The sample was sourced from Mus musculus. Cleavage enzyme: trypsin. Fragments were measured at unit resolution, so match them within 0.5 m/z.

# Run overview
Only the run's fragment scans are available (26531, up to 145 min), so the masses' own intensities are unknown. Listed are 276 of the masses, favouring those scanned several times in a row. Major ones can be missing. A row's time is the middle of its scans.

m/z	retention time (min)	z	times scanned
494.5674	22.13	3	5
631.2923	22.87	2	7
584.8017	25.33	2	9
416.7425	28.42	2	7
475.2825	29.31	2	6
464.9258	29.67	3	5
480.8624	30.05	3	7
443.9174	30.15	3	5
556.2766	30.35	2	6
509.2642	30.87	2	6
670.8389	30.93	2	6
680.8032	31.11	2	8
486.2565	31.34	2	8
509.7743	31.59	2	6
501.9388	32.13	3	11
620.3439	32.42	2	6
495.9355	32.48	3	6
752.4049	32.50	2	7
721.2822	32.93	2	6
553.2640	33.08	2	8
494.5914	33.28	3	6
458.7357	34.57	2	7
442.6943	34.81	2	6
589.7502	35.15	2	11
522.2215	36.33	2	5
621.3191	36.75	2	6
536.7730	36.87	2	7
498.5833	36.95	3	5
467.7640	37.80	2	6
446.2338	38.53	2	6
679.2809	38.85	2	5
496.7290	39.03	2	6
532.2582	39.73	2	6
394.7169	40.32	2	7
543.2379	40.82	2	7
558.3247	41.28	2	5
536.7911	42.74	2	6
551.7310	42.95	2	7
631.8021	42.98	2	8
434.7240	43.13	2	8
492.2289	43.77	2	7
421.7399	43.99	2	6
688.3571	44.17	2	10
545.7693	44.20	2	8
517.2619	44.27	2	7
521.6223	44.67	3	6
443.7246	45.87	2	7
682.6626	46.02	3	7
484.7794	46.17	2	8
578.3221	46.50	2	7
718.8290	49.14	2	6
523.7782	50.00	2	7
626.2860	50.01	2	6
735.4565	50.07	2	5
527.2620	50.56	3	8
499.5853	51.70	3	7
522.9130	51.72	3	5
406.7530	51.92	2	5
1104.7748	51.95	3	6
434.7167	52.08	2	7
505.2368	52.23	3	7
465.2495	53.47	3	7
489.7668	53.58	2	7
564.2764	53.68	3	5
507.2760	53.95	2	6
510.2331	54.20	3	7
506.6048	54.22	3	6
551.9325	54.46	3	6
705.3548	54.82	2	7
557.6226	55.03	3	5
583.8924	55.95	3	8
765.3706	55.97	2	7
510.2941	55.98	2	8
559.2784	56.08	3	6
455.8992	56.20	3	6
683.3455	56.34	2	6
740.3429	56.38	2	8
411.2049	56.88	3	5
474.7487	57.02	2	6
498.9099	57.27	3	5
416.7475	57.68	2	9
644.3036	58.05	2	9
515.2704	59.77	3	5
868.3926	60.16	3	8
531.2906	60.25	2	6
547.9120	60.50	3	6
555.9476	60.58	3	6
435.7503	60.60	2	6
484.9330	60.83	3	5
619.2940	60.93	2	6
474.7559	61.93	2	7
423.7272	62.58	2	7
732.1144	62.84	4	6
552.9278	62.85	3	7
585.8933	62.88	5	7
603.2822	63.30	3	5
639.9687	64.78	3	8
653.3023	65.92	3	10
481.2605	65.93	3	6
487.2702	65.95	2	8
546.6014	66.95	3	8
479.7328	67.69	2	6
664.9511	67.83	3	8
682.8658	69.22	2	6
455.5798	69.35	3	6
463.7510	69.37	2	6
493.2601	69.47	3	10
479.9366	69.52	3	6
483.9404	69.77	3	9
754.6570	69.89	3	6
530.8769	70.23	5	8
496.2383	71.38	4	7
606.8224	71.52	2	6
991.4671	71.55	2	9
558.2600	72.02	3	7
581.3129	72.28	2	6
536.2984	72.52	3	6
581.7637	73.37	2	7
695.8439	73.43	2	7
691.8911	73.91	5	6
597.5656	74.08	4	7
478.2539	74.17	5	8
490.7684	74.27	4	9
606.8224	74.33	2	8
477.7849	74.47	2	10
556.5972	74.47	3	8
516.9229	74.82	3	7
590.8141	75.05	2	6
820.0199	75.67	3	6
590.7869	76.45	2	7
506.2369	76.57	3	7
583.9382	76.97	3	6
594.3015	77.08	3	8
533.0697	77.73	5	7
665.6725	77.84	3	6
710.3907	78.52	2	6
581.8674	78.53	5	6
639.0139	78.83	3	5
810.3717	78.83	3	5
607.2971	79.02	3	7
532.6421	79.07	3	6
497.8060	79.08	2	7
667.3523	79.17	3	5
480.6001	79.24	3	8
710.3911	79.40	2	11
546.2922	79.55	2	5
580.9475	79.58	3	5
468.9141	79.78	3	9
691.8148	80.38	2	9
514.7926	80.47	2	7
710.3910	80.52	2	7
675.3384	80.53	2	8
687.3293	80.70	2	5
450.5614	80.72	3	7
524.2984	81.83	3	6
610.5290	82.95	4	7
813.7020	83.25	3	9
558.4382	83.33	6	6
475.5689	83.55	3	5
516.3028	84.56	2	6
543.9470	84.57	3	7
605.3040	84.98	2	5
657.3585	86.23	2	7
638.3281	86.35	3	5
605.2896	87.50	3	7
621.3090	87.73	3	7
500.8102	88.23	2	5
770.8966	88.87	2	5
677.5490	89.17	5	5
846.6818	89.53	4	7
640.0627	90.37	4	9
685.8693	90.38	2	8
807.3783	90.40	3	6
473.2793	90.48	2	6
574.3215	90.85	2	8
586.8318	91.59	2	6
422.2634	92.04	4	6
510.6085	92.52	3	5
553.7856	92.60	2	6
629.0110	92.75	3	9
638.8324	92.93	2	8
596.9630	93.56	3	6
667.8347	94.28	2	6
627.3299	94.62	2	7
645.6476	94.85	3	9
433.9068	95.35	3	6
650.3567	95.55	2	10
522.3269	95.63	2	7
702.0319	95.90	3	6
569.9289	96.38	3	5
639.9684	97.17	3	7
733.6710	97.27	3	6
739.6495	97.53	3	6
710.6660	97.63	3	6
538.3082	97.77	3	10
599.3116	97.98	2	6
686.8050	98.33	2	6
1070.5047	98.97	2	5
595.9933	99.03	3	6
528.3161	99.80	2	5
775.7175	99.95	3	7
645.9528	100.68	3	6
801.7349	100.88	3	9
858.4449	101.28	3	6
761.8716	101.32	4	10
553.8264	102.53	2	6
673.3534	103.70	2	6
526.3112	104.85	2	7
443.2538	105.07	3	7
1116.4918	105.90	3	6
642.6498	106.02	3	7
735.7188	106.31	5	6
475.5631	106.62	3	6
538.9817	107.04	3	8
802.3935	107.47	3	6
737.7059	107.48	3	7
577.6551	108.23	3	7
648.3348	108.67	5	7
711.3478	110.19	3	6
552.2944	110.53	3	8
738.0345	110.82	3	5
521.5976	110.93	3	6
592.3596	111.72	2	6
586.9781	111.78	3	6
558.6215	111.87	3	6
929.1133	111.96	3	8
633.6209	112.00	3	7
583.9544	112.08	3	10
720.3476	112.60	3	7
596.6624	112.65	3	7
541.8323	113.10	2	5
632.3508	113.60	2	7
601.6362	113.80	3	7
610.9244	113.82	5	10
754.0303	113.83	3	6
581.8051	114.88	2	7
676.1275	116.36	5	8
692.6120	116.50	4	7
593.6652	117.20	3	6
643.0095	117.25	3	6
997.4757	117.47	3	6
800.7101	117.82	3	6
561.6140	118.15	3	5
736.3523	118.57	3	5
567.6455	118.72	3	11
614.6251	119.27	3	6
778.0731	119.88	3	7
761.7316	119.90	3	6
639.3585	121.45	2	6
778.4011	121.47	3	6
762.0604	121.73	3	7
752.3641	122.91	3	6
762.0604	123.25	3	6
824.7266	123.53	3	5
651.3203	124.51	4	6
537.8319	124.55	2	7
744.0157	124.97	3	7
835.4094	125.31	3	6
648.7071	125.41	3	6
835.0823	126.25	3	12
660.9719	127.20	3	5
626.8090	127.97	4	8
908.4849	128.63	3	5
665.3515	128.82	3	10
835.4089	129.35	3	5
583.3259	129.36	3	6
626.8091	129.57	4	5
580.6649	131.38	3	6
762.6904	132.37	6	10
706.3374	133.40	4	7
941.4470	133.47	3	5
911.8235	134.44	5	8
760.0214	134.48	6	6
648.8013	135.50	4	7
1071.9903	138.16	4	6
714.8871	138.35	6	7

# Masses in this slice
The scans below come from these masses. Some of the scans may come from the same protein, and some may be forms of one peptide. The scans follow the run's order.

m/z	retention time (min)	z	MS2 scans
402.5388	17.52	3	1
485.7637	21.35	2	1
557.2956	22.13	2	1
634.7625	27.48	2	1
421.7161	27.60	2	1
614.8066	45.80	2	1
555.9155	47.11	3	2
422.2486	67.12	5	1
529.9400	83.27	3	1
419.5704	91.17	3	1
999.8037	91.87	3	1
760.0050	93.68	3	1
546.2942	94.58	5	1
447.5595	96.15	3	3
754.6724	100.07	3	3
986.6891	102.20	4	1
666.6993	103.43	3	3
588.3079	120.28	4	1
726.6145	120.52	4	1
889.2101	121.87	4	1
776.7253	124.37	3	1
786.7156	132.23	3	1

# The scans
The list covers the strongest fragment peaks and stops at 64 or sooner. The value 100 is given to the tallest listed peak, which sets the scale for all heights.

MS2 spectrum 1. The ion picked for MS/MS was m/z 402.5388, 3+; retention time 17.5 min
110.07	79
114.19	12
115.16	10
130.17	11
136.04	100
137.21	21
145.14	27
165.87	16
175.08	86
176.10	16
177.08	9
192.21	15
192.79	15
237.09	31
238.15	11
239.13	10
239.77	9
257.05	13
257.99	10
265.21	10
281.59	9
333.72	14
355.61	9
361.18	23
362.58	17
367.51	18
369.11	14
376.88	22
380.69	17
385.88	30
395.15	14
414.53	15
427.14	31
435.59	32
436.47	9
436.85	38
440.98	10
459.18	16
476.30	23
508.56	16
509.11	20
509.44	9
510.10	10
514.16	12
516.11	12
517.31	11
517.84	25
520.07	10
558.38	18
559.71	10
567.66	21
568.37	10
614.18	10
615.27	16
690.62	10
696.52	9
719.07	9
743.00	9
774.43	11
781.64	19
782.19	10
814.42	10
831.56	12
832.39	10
Best candidate: ATYTHRDSVR
P(correct): 99%
Marked peaks: 110.07 is immonium H | 136.04 is immonium Y | 145.14 is a(2) | 175.08 is y(1) | 361.18 is y(3) | 435.59 is y(7)++ | 476.30 is y(4)

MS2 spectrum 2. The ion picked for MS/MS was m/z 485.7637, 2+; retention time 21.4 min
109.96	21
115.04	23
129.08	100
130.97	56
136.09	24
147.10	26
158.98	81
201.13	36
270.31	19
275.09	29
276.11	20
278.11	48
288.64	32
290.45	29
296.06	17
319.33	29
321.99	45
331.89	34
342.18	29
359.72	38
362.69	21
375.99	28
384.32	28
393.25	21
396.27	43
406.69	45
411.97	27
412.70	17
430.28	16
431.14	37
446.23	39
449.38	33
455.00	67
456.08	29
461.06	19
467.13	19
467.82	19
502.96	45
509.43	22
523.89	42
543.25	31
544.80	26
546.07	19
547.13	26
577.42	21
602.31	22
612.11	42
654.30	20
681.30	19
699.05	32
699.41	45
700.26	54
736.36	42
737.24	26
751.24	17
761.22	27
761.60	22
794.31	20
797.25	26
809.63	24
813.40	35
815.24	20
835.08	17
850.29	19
Best candidate: ASISYSSKK
P(correct): 99%
Marked peaks: 129.08 is y(1)-H2O | 130.97 is a(2) | 136.09 is immonium Y | 147.10 is y(1) | 158.98 is b(2) | 275.09 is y(2) | 406.69 is y(7)++ | 449.38 is y(4) | 612.11 is y(5) | 681.30 is y(6)-H2O | 699.41 is y(6) | 794.31 is y(7)-H2O

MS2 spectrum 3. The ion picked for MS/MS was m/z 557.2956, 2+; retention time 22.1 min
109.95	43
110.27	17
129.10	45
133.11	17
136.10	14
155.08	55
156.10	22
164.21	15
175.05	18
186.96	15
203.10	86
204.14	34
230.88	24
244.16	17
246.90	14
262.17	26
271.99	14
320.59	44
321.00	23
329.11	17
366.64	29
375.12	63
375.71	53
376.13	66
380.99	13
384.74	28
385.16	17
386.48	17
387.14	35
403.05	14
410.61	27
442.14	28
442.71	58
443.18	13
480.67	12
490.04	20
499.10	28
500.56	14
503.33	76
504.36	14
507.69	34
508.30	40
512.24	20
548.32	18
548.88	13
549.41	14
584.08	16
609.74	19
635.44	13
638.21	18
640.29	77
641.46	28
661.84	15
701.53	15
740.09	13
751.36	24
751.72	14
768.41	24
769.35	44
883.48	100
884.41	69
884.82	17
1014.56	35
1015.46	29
Best candidate: VMDQHKLSR
P(correct): 99%
Marked peaks: 109.95 is immonium H | 175.05 is y(1) | 203.10 is a(2) | 230.88 is b(2) | 244.16 is y(2)-H2O | 262.17 is y(2) | 320.59 is y(5)++ | 375.12 is y(3) | 384.74 is y(6)++ | 442.71 is y(7)++ | 503.33 is y(4) | 504.36 is y(4) isotope | 507.69 is y(8)++ | 548.32 is p-H2O++ | 640.29 is y(5) | 641.46 is y(5) isotope | 768.41 is y(6) | 883.48 is y(7) | 884.41 is y(7) isotope | 1014.56 is y(8)

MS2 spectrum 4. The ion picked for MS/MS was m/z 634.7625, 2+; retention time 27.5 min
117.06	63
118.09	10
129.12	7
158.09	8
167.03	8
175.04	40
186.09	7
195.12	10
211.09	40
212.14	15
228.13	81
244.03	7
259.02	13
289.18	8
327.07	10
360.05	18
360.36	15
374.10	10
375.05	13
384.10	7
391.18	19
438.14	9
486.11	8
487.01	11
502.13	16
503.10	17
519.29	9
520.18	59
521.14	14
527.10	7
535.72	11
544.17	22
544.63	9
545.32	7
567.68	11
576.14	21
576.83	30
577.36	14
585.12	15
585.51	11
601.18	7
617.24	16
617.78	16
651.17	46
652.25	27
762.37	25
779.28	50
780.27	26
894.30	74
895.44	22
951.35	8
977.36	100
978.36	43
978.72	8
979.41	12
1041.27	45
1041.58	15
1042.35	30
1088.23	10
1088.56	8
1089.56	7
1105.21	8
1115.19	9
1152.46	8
Best candidate: VQM(+15.99)DQMC(+57.02)ANR
P(correct): 99%
Marked peaks: 158.09 is y(1)-NH3 | 175.04 is y(1) | 211.09 is b(2)-NH3 | 228.13 is b(2) | 289.18 is y(2) | 360.05 is y(3) | 375.05 is b(3) | 502.13 is y(4)-H2O | 503.10 is y(4)-NH3 | 520.18 is y(4) | 585.12 is y(9)++ | 601.18 is b(5)-NH3 | 651.17 is y(5) | 779.28 is y(6) | 780.27 is y(6) isotope | 894.30 is y(7) | 895.44 is y(7) isotope | 1041.27 is y(8) | 1152.46 is y(9)-NH3

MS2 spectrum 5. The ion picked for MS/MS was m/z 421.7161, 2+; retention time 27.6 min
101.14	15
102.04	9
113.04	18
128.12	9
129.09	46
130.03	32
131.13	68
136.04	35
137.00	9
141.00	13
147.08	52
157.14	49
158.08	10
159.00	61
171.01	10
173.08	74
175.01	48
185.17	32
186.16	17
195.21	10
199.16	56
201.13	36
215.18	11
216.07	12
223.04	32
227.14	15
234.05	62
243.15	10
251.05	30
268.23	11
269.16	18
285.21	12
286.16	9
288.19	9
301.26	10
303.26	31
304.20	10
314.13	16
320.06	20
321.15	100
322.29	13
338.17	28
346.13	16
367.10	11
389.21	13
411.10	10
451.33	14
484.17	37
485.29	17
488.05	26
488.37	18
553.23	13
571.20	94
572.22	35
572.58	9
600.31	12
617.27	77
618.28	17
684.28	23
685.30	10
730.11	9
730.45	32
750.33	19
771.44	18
Relative to scan 2, the neutral mass is about 128.10 Da lighter. Recurring here: that scan's b(2) and y(1). Shifted by that mass: that scan's y(4) to 321.15 (y(3) here), y(5) to 484.17 (y(4) here), y(6) to 571.20 (y(5) here).
Best candidate: ASISYSSK
P(correct): 99%
Marked peaks: 129.09 is y(1)-H2O | 131.13 is a(2) | 136.04 is immonium Y | 141.00 is b(2)-H2O | 147.08 is y(1) | 159.00 is b(2) | 216.07 is y(2)-H2O | 234.05 is y(2) | 321.15 is y(3) | 484.17 is y(4) | 553.23 is y(5)-H2O | 571.20 is y(5) | 572.22 is y(5) isotope | 684.28 is y(6) | 685.30 is y(6) isotope | 771.44 is y(7)

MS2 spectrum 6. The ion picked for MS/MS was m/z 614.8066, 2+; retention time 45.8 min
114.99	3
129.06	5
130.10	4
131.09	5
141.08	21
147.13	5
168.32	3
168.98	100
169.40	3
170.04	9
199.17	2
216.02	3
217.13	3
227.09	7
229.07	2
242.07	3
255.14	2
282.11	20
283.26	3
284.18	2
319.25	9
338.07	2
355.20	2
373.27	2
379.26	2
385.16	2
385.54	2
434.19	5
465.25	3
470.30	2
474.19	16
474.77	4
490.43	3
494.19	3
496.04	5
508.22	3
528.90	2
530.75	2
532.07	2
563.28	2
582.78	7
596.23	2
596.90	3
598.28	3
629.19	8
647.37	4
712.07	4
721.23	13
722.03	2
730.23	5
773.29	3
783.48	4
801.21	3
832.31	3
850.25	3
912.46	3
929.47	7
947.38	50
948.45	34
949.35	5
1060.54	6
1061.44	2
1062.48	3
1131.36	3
Best candidate: not identified

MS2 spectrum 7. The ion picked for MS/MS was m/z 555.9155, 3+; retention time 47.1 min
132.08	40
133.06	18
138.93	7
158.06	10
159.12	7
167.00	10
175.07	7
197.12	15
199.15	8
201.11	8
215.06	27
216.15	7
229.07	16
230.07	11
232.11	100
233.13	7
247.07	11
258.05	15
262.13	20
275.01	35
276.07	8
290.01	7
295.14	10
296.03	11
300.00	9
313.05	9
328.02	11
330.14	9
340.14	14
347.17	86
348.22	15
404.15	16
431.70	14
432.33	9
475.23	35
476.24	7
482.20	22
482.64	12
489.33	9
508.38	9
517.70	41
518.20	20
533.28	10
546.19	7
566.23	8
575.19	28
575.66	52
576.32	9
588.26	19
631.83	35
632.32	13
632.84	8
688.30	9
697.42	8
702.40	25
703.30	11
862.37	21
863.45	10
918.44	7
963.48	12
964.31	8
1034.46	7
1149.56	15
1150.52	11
Best candidate: NC(+57.02)ELDATC(+57.02)NIKN(+0.98)GR
P(correct): 98%
Marked peaks: 158.06 is y(1)-NH3 | 175.07 is y(1) | 215.06 is y(2)-NH3 | 232.11 is y(2) | 247.07 is a(2) | 258.05 is b(2)-NH3 | 275.01 is b(2) | 330.14 is y(3)-NH3 | 347.17 is y(3) | 404.15 is b(3) | 431.70 is y(7)++ | 475.23 is y(4) | 476.24 is y(4) isotope | 482.20 is y(8)++ | 517.70 is y(9)++ | 566.23 is y(10)-H2O++ | 575.66 is y(10)++ | 588.26 is y(5) | 631.83 is y(11)++ | 702.40 is y(6) | 862.37 is y(7) | 863.45 is y(7) isotope | 963.48 is y(8) | 1034.46 is y(9) | 1149.56 is y(10) | 1150.52 is y(10) isotope

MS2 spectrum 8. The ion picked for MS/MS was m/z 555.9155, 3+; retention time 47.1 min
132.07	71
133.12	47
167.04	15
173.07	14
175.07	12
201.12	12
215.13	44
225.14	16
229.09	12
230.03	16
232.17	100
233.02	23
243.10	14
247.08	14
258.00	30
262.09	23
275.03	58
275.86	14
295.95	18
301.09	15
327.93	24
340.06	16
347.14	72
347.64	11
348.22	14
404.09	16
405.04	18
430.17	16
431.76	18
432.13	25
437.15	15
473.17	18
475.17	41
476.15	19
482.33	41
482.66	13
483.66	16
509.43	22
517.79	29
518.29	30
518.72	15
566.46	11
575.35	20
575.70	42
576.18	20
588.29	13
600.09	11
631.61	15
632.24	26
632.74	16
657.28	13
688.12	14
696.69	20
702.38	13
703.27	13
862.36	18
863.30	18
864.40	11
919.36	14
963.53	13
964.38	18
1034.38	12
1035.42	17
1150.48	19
The same precursor as scan 7 and at about the same time. The peaks in common include scan 7's y(6), y(7), y(7)++, y(8), y(8)++, y(9), y(9)++ and y(10)++.
Best candidate: NC(+57.02)ELDATC(+57.02)NIKN(+0.98)GR
P(correct): 98%
Marked peaks: 175.07 is y(1) | 215.13 is y(2)-NH3 | 232.17 is y(2) | 247.08 is a(2) | 258.00 is b(2)-NH3 | 275.03 is b(2) | 347.14 is y(3) | 404.09 is b(3) | 431.76 is y(7)++ | 475.17 is y(4) | 482.33 is y(8)++ | 517.79 is y(9)++ | 575.70 is y(10)++ | 588.29 is y(5) | 632.24 is b(5) | 702.38 is y(6) | 862.36 is y(7) | 963.53 is y(8) | 964.38 is b(8) | 1034.38 is y(9)

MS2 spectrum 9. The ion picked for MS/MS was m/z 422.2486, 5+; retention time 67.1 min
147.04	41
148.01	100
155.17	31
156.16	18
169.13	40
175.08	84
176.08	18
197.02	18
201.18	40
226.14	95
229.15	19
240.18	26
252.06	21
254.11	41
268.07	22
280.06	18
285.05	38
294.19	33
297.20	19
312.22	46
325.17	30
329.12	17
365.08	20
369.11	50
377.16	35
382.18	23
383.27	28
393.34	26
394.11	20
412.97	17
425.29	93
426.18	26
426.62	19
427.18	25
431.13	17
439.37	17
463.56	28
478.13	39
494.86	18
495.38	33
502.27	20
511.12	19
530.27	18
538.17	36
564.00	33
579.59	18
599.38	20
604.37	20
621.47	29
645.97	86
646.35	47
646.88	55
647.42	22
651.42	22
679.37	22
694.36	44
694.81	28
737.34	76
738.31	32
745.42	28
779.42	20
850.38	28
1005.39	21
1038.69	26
Best candidate: VKPQPAVPPRPSSDLILHR
P(correct): 99%
Marked peaks: 175.08 is y(1) | 294.19 is y(2)-H2O | 297.20 is a(3) | 312.22 is y(2) | 325.17 is b(3) | 425.29 is y(3) | 426.18 is y(3) isotope | 431.13 is y(11)+++ | 463.56 is y(12)+++ | 538.17 is y(4) | 604.37 is b(6)-NH3 | 621.47 is b(6) | 645.97 is y(11)++ | 651.42 is y(5) | 694.36 is y(12)++ | 779.42 is y(14)++

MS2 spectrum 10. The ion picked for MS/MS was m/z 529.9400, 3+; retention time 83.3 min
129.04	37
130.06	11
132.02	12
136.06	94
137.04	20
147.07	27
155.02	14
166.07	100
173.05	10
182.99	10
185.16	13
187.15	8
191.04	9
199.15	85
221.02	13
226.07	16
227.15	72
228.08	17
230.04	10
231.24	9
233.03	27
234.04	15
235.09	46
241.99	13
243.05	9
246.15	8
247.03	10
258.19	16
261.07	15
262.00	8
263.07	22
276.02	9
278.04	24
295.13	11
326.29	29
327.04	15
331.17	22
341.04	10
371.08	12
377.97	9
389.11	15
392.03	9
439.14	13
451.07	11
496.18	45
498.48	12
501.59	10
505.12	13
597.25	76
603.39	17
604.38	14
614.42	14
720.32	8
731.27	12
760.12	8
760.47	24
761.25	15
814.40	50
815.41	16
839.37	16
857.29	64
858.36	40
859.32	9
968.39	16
Best candidate: IIVYNQPYTGYEK
P(correct): 99%
Marked peaks: 129.04 is y(1)-H2O | 136.06 is immonium Y | 147.07 is y(1) | 199.15 is a(2) | 227.15 is b(2) | 276.02 is y(2) | 326.29 is b(3) | 439.14 is y(3) | 496.18 is y(4) | 597.25 is y(5) | 603.39 is b(5) | 731.27 is b(6) | 760.47 is y(6) | 857.29 is y(7) | 858.36 is y(7) isotope

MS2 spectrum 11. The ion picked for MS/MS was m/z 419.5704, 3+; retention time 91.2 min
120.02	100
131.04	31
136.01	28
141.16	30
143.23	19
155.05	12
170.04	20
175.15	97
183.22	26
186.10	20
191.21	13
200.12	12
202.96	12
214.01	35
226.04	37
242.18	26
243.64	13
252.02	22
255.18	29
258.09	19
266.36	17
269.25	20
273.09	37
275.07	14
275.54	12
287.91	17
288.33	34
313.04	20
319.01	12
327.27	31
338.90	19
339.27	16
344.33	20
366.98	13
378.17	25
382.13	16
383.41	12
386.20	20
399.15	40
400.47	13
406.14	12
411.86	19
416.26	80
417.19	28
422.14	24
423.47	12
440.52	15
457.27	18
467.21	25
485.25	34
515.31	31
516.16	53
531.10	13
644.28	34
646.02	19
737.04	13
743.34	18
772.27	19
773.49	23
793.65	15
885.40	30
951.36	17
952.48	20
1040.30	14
Best candidate: GTNVLQEVQLR
P(correct): 99%
Marked peaks: 131.04 is a(2) | 175.15 is y(1) | 255.18 is b(3)-H2O | 273.09 is b(3) | 288.33 is y(2) | 416.26 is y(3) | 417.19 is y(3) isotope | 467.21 is b(5)-H2O | 485.25 is b(5) or b(9)++ | 515.31 is y(4) | 644.28 is y(5) | 772.27 is y(6) | 885.40 is y(7)

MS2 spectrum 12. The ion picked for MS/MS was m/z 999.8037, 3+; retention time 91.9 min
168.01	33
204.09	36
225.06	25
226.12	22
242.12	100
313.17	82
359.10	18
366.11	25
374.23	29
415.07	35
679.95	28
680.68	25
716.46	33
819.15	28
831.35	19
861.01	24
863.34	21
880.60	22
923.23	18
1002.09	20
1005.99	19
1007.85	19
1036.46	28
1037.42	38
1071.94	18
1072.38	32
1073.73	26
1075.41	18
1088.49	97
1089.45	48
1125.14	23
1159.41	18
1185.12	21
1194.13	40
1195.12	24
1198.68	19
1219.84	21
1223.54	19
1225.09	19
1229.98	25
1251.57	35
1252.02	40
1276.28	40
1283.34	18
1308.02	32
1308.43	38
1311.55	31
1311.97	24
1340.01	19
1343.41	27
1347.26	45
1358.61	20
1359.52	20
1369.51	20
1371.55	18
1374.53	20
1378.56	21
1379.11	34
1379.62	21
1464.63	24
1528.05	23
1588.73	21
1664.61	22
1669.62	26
Best candidate: LQAALDNEAGGRPAM(+15.99)EPGN(+0.98)GSLDLGGDAAGR
P(correct): 40%
Marked peaks: 225.06 is b(2)-NH3 | 242.12 is b(2) | 313.17 is b(3) | 366.11 is b(4)-H2O | 374.23 is y(4) | 716.46 is y(8) | 831.35 is y(9) | 1007.85 is y(21)++ | 1036.46 is y(22)++ | 1072.38 is y(23)++ | 1088.49 is y(12) | 1089.45 is y(12) isotope | 1308.02 is y(27)++ | 1343.41 is y(28)++ | 1374.53 is b(29)-H2O++ | 1379.11 is y(29)++

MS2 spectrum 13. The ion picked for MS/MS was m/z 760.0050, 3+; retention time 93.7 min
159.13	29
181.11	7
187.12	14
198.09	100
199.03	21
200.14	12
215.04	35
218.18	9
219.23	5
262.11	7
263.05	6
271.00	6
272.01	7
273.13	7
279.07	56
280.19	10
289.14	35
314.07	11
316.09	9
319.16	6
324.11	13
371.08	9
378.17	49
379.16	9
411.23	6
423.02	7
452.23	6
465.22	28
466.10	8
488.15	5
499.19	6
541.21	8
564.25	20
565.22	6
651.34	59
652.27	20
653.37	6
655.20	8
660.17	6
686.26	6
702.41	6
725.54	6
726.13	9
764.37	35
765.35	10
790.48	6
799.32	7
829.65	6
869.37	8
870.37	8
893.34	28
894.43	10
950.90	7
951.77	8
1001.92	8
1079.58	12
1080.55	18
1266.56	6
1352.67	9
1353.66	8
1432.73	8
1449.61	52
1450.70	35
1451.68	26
Best candidate: MM(+15.99)VYC(+57.02)KPSGEWEISVSC(+57.02)AK
P(correct): 60%
Runners-up: M(+15.99)MVYC(+57.02)KPSGEWEISVSC(+57.02)AK, 40%
Marked peaks (first sequence): 159.13 is immonium W | 218.18 is y(2) | 279.07 is b(2) | 378.17 is y(3) or b(3) | 465.22 is y(4) | 466.10 is y(4) isotope | 541.21 is b(4) | 564.25 is y(5) | 565.22 is y(5) isotope | 651.34 is y(6) | 652.27 is y(6) isotope | 725.54 is y(13)++ | 764.37 is y(7) | 765.35 is y(7) isotope | 869.37 is y(15)++ | 893.34 is y(8) | 894.43 is y(8) isotope | 1079.58 is y(9) | 1352.67 is y(12) | 1353.66 is y(12) isotope | 1449.61 is y(13) | 1450.70 is y(13) isotope

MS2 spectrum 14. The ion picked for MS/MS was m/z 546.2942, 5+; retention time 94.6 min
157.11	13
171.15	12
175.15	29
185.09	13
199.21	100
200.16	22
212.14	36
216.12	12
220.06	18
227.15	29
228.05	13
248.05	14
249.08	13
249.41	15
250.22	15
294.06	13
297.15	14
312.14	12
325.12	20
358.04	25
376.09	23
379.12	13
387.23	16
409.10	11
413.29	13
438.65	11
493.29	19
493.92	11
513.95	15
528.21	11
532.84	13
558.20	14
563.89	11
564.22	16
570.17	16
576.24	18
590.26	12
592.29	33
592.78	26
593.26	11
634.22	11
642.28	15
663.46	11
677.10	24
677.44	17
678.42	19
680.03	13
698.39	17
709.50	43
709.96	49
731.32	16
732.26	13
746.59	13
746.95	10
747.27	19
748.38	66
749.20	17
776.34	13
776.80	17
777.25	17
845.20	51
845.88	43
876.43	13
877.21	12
Best candidate: IIC(+57.02)SQPNILHGVIVSGYKATYTHR
P(correct): 99%
Marked peaks: 175.15 is y(1) | 199.21 is a(2) | 227.15 is b(2) | 312.14 is y(2) | 387.23 is b(3) | 413.29 is y(3) | 576.24 is y(4) | 592.29 is y(10)++ | 698.39 is y(12)++ | 709.50 is y(19)+++ | 731.32 is y(6)-NH3 | 748.38 is y(6) | 749.20 is y(6) isotope | 776.34 is y(14)++ | 845.20 is y(15)++ or b(16)++ | 876.43 is y(7)

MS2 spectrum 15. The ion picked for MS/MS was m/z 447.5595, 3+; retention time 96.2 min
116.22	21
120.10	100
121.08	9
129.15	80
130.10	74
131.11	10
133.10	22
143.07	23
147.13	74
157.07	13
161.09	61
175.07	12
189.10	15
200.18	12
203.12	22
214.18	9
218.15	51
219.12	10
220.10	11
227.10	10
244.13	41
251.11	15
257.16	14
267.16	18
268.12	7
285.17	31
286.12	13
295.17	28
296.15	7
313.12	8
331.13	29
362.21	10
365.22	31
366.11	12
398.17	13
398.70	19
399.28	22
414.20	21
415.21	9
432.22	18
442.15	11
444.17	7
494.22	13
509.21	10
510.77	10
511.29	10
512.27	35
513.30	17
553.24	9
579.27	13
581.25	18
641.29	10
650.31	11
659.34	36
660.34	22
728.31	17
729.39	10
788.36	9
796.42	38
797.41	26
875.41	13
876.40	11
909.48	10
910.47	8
Best candidate: unassigned

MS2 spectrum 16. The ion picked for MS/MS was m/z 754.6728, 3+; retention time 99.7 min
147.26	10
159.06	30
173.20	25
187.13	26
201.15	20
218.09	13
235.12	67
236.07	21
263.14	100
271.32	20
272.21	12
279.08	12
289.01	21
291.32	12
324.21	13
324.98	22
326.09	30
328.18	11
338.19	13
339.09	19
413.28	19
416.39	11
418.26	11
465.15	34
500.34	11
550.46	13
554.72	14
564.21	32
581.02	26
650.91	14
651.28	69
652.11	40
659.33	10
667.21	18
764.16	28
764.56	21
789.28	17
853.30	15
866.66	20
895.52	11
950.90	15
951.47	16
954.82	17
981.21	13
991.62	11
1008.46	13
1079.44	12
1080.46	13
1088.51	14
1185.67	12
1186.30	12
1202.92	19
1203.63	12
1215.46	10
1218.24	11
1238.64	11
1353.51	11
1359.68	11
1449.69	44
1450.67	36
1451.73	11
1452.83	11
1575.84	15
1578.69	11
Best candidate: MMVYC(+57.02)KPSGEWEISVSC(+57.02)AK
P(correct): 99%
Marked peaks: 147.26 is y(1) | 159.06 is immonium W | 201.15 is y(2)-NH3 | 218.09 is y(2) | 235.12 is a(2) | 263.14 is b(2) | 326.09 is y(6)++ | 465.15 is y(4) | 564.21 is y(5) | 651.28 is y(6) | 667.21 is b(5)-H2O | 764.16 is y(7) | 789.28 is y(14)++ | 950.90 is y(16)++ | 991.62 is y(17)-H2O++ | 1079.44 is y(9) | 1449.69 is y(13) | 1450.67 is y(13) isotope

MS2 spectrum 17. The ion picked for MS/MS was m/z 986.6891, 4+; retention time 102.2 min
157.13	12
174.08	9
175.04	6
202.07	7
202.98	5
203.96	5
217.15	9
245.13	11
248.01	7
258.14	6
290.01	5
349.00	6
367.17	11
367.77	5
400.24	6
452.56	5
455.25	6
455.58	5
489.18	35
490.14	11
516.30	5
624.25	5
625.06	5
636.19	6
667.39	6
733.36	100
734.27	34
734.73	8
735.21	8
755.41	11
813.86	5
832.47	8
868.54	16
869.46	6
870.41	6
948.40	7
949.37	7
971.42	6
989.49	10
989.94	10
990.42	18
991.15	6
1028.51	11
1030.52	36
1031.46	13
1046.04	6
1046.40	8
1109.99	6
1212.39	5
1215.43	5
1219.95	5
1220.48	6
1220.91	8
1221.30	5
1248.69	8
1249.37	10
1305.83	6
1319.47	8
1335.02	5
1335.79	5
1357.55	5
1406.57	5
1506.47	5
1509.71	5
Best candidate: NSPDNKVIC(+57.02)SC(+57.02)TEGYQLAEDQKSC(+57.02)EPTVPFPC(+57.02)GR
P(correct): 99%
Marked peaks: 157.13 is y(1)-H2O | 174.08 is a(2) | 202.07 is b(2) | 245.13 is y(4)++ | 367.17 is y(6)++ | 489.18 is y(4) | 490.14 is y(4) isotope | 636.19 is y(5) | 733.36 is y(6) | 734.27 is y(6) isotope | 734.73 is y(19)-H2O+++ or y(19)-NH3+++ | 755.41 is b(7) | 832.47 is y(7) | 868.54 is b(8) | 869.46 is b(8) isotope | 989.49 is y(17)++ | 1028.51 is b(9) | 1030.52 is y(9) | 1031.46 is y(9) isotope | 1046.40 is y(18)++ | 1109.99 is y(19)++ | 1319.47 is y(11) | 1406.57 is y(12)

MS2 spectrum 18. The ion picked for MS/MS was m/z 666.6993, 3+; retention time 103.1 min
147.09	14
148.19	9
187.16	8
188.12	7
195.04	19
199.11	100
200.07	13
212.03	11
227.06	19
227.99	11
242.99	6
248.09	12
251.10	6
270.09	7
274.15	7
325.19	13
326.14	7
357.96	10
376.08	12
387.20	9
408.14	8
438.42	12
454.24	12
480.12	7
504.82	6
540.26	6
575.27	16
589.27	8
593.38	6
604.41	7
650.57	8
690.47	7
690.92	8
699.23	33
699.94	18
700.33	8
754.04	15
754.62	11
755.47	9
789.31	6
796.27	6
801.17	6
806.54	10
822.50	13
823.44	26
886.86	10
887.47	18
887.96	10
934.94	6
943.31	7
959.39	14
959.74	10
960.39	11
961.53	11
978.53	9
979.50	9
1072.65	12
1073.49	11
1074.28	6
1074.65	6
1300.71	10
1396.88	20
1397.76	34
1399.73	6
Compared with scan 14, the neutral mass is about 729.36 Da lighter. The peaks in common include scan 14's b(2) and b(3). Moved by the same mass: that scan's y(7) to 147.09 (y(1) here).
Best candidate: IIC(+57.02)SQPNILHGVIVSGYK
P(correct): 99%
Marked peaks: 147.09 is y(1) | 199.11 is a(2) | 227.06 is b(2) | 387.20 is b(3) | 454.24 is y(4) | 480.12 is y(9)++ | 589.27 is b(10)++ | 593.38 is y(11)++ | 650.57 is y(12)++ | 699.23 is y(13)++ or b(6) | 754.04 is y(14)-H2O++ | 796.27 is b(7)-NH3 | 806.54 is y(15)++ | 822.50 is y(8) | 886.86 is y(16)++ | 943.31 is y(17)++ | 959.39 is y(9) | 1072.65 is y(10) | 1396.88 is y(13)

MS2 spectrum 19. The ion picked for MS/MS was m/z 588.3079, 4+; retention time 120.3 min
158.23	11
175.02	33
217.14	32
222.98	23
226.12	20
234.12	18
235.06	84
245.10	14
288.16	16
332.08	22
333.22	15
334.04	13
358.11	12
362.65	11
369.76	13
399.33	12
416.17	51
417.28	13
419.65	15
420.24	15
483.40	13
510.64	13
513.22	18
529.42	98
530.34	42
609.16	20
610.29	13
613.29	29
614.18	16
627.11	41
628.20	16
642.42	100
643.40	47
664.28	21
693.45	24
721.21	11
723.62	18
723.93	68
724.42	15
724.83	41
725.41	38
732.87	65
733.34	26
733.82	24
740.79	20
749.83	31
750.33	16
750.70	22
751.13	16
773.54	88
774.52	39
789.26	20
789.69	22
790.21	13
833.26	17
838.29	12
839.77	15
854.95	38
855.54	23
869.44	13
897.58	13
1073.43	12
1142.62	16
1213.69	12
Best candidate: HPDYNPQNIRNDIMLLQLR
P(correct): 99%
Marked peaks: 175.02 is y(1) | 217.14 is b(2)-H2O | 235.06 is b(2) | 288.16 is y(2) | 332.08 is b(3)-H2O | 362.65 is b(6)++ | 416.17 is y(3) | 417.28 is y(3) isotope | 513.22 is b(4) | 529.42 is y(4) | 530.34 is y(4) isotope | 609.16 is b(5)-H2O or b(10)-H2O++ | 627.11 is b(5) | 628.20 is b(5) isotope | 642.42 is y(5) | 643.40 is y(5) isotope | 732.87 is b(12)++ | 749.83 is y(12)++ | 773.54 is y(6) | 774.52 is y(6) isotope | 789.69 is b(13)++ | 854.95 is b(14)++ | 869.44 is y(7)-NH3

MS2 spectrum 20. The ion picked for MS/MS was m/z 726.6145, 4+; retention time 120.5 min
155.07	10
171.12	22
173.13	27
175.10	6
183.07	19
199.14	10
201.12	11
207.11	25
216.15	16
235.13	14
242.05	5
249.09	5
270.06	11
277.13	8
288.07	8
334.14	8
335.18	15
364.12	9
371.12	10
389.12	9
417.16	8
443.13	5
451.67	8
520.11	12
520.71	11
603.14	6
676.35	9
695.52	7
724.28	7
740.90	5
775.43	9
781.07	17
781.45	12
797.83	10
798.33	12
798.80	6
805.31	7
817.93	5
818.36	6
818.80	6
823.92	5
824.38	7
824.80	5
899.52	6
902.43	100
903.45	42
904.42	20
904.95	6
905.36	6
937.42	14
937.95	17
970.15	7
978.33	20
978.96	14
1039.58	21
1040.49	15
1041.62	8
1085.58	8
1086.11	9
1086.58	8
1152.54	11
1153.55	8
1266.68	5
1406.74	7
Best candidate: EASFEGISKFNVNNTILHPEIVEC(+57.02)R
P(correct): 99%
Marked peaks: 173.13 is a(2) | 175.10 is y(1) | 183.07 is b(2)-H2O | 201.12 is b(2) | 270.06 is b(3)-H2O | 288.07 is b(3) | 335.18 is y(2) | 417.16 is b(4)-H2O | 451.67 is y(7)++ | 676.35 is y(5) | 724.28 is y(18)+++ | 740.90 is y(12)++ | 781.07 is y(20)+++ or b(21)+++ | 798.33 is y(13)++ | 805.31 is y(6) | 823.92 is y(21)+++ | 902.43 is y(7) | 903.45 is y(7) isotope | 978.33 is y(16)++ | 1039.58 is y(8) | 1040.49 is y(8) isotope | 1085.58 is y(18)++ | 1152.54 is y(9) | 1153.55 is y(9) isotope | 1406.74 is b(13)-NH3

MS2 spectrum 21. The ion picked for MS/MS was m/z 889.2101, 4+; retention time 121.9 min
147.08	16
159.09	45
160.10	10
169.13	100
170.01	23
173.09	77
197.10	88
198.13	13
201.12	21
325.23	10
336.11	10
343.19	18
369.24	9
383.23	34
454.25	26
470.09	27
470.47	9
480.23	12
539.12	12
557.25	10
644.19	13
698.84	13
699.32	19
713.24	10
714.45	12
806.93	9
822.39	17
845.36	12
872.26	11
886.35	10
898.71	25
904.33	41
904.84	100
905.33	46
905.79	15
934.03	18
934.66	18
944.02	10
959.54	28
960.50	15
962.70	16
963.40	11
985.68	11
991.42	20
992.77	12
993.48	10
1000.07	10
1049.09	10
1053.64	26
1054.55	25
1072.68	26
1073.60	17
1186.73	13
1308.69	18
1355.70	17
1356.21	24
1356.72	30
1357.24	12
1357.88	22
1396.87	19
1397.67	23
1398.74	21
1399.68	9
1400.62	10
Relative to scan 18, the neutral mass is about 1555.74 Da heavier. The peaks in common include that scan's y(1), y(4), y(8), y(9), y(9)++, y(10) and y(13).
Best candidate: TVPVWSSSPPTC(+57.02)EKIIC(+57.02)SQPNILHGVIVSGYK
P(correct): 99%
Marked peaks: 147.08 is y(1) | 159.09 is immonium W | 173.09 is a(2) | 201.12 is b(2) | 369.24 is a(4) | 383.23 is y(7)++ | 454.25 is y(4) | 480.23 is y(9)++ | 822.39 is y(8) | 886.35 is y(16)++ | 904.33 is y(24)+++ | 934.03 is y(17)-H2O++ | 959.54 is y(9) | 960.50 is y(9) isotope | 1072.68 is y(10) | 1073.60 is y(10) isotope | 1355.70 is y(24)++ | 1396.87 is y(13) | 1400.62 is a(13)

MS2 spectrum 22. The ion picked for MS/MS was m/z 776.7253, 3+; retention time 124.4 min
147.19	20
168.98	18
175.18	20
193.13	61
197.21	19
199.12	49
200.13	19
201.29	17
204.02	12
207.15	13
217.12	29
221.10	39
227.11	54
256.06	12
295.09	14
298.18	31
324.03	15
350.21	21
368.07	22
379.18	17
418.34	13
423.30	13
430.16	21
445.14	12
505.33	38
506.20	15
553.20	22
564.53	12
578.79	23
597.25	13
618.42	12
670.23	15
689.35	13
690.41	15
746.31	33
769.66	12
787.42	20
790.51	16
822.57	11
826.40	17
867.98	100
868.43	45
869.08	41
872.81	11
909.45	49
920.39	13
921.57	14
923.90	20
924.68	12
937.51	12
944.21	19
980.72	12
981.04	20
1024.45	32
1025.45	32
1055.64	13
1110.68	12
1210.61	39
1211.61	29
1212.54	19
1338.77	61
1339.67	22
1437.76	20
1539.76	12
Best candidate: GYFPEPVTVKWN(+0.98)YGALSSGVR
P(correct): 99%
Marked peaks: 175.18 is y(1) | 193.13 is a(2) | 221.10 is b(2) | 350.21 is b(3)-H2O | 368.07 is b(3) | 418.34 is y(4) | 505.33 is y(5) | 506.20 is y(5) isotope | 618.42 is y(6) | 670.23 is y(12)++ | 689.35 is y(7) | 746.31 is y(8) | 790.51 is b(7) | 867.98 is y(16)++ | 909.45 is y(9) | 981.04 is y(18)++ | 1024.45 is y(10) | 1210.61 is y(11) | 1211.61 is y(11) isotope | 1338.77 is y(12) | 1339.67 is y(12) isotope | 1437.76 is y(13)

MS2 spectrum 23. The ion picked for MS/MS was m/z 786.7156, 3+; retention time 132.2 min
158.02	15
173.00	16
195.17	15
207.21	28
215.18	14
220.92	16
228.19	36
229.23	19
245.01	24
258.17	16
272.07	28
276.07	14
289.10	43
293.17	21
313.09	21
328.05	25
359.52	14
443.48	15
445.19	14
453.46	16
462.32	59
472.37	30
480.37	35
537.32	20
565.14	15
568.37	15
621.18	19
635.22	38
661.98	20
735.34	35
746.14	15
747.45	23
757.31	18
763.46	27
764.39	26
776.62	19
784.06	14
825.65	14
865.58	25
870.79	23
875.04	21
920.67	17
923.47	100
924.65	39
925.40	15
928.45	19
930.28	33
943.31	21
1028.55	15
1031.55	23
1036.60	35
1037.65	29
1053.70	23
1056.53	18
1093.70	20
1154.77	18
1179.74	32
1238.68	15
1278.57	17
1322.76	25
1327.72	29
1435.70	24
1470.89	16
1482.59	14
Best candidate: SFDNRYFTFSGIC(+57.02)QYLLAR
P(correct): 99%
Marked peaks: 207.21 is a(2) | 228.19 is y(2)-H2O | 462.32 is y(7)++ | 472.37 is y(4) | 635.22 is y(5) | 661.98 is b(11)++ | 763.46 is y(6) | 923.47 is y(7) | 924.65 is y(7) isotope | 1031.55 is b(8) | 1036.60 is y(8) | 1037.65 is y(8) isotope | 1053.70 is y(17)-H2O++ | 1093.70 is y(9) | 1327.72 is y(11) | 1435.70 is b(12)

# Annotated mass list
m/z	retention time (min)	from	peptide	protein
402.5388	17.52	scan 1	ATYTHRDSVR	C4bpa
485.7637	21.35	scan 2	ASISYSSKK	F9
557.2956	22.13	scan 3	VMDQHKLSR	Ezr
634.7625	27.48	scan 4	VQM(+15.99)DQMC(+57.02)ANR	Ctsg
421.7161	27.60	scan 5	ASISYSSK	F9
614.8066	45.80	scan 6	not assigned	-
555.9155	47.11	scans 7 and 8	NC(+57.02)ELDATC(+57.02)NIKN(+0.98)GR	F9
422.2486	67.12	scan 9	VKPQPAVPPRPSSDLILHR	Ncf1
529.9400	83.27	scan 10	IIVYNQPYTGYEK	Cpq
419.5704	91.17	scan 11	GTNVLQEVQLR	Ctsg
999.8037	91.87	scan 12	LQAALDNEAGGRPAM(+15.99)EPGN(+0.98)GSLDLGGDAAGR (only a guess)	Hnrnpu, if the peptide is right
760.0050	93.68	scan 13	MM(+15.99)VYC(+57.02)KPSGEWEISVSC(+57.02)AK (site uncertain)	C4bpa
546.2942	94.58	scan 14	IIC(+57.02)SQPNILHGVIVSGYKATYTHR	C4bpa
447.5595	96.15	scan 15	not assigned	-
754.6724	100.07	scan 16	MMVYC(+57.02)KPSGEWEISVSC(+57.02)AK	C4bpa
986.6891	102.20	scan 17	NSPDNKVIC(+57.02)SC(+57.02)TEGYQLAEDQKSC(+57.02)EPTVPFPC(+57.02)GR	F9
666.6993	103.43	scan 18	IIC(+57.02)SQPNILHGVIVSGYK	C4bpa
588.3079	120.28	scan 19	HPDYNPQNIRNDIMLLQLR	Ctsg
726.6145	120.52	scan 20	EASFEGISKFNVNNTILHPEIVEC(+57.02)R	Pepd
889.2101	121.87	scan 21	TVPVWSSSPPTC(+57.02)EKIIC(+57.02)SQPNILHGVIVSGYK	C4bpa
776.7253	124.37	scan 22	GYFPEPVTVKWN(+0.98)YGALSSGVR	Ig gamma-3 chain C region (P03987)
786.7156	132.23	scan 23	SFDNRYFTFSGIC(+57.02)QYLLAR	Vwf

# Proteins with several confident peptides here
- Scans 1, 13, 14, 16, 18 and 21: 5 peptides of C4b-binding protein (C4bpa, P08607). These scans cover residues 99-117 and 229-270 of its 469 residues.
- Scans 2, 5, 7, 8 and 17: 4 peptides of Coagulation factor IX (F9, P16294). These scans cover residues 127-140 and 147-189 of its 471 residues.
- Scans 4, 11 and 19: 3 peptides of Cathepsin G (Ctsg, P28293). These scans cover residues 97-115 and 155-175 of its 261 residues.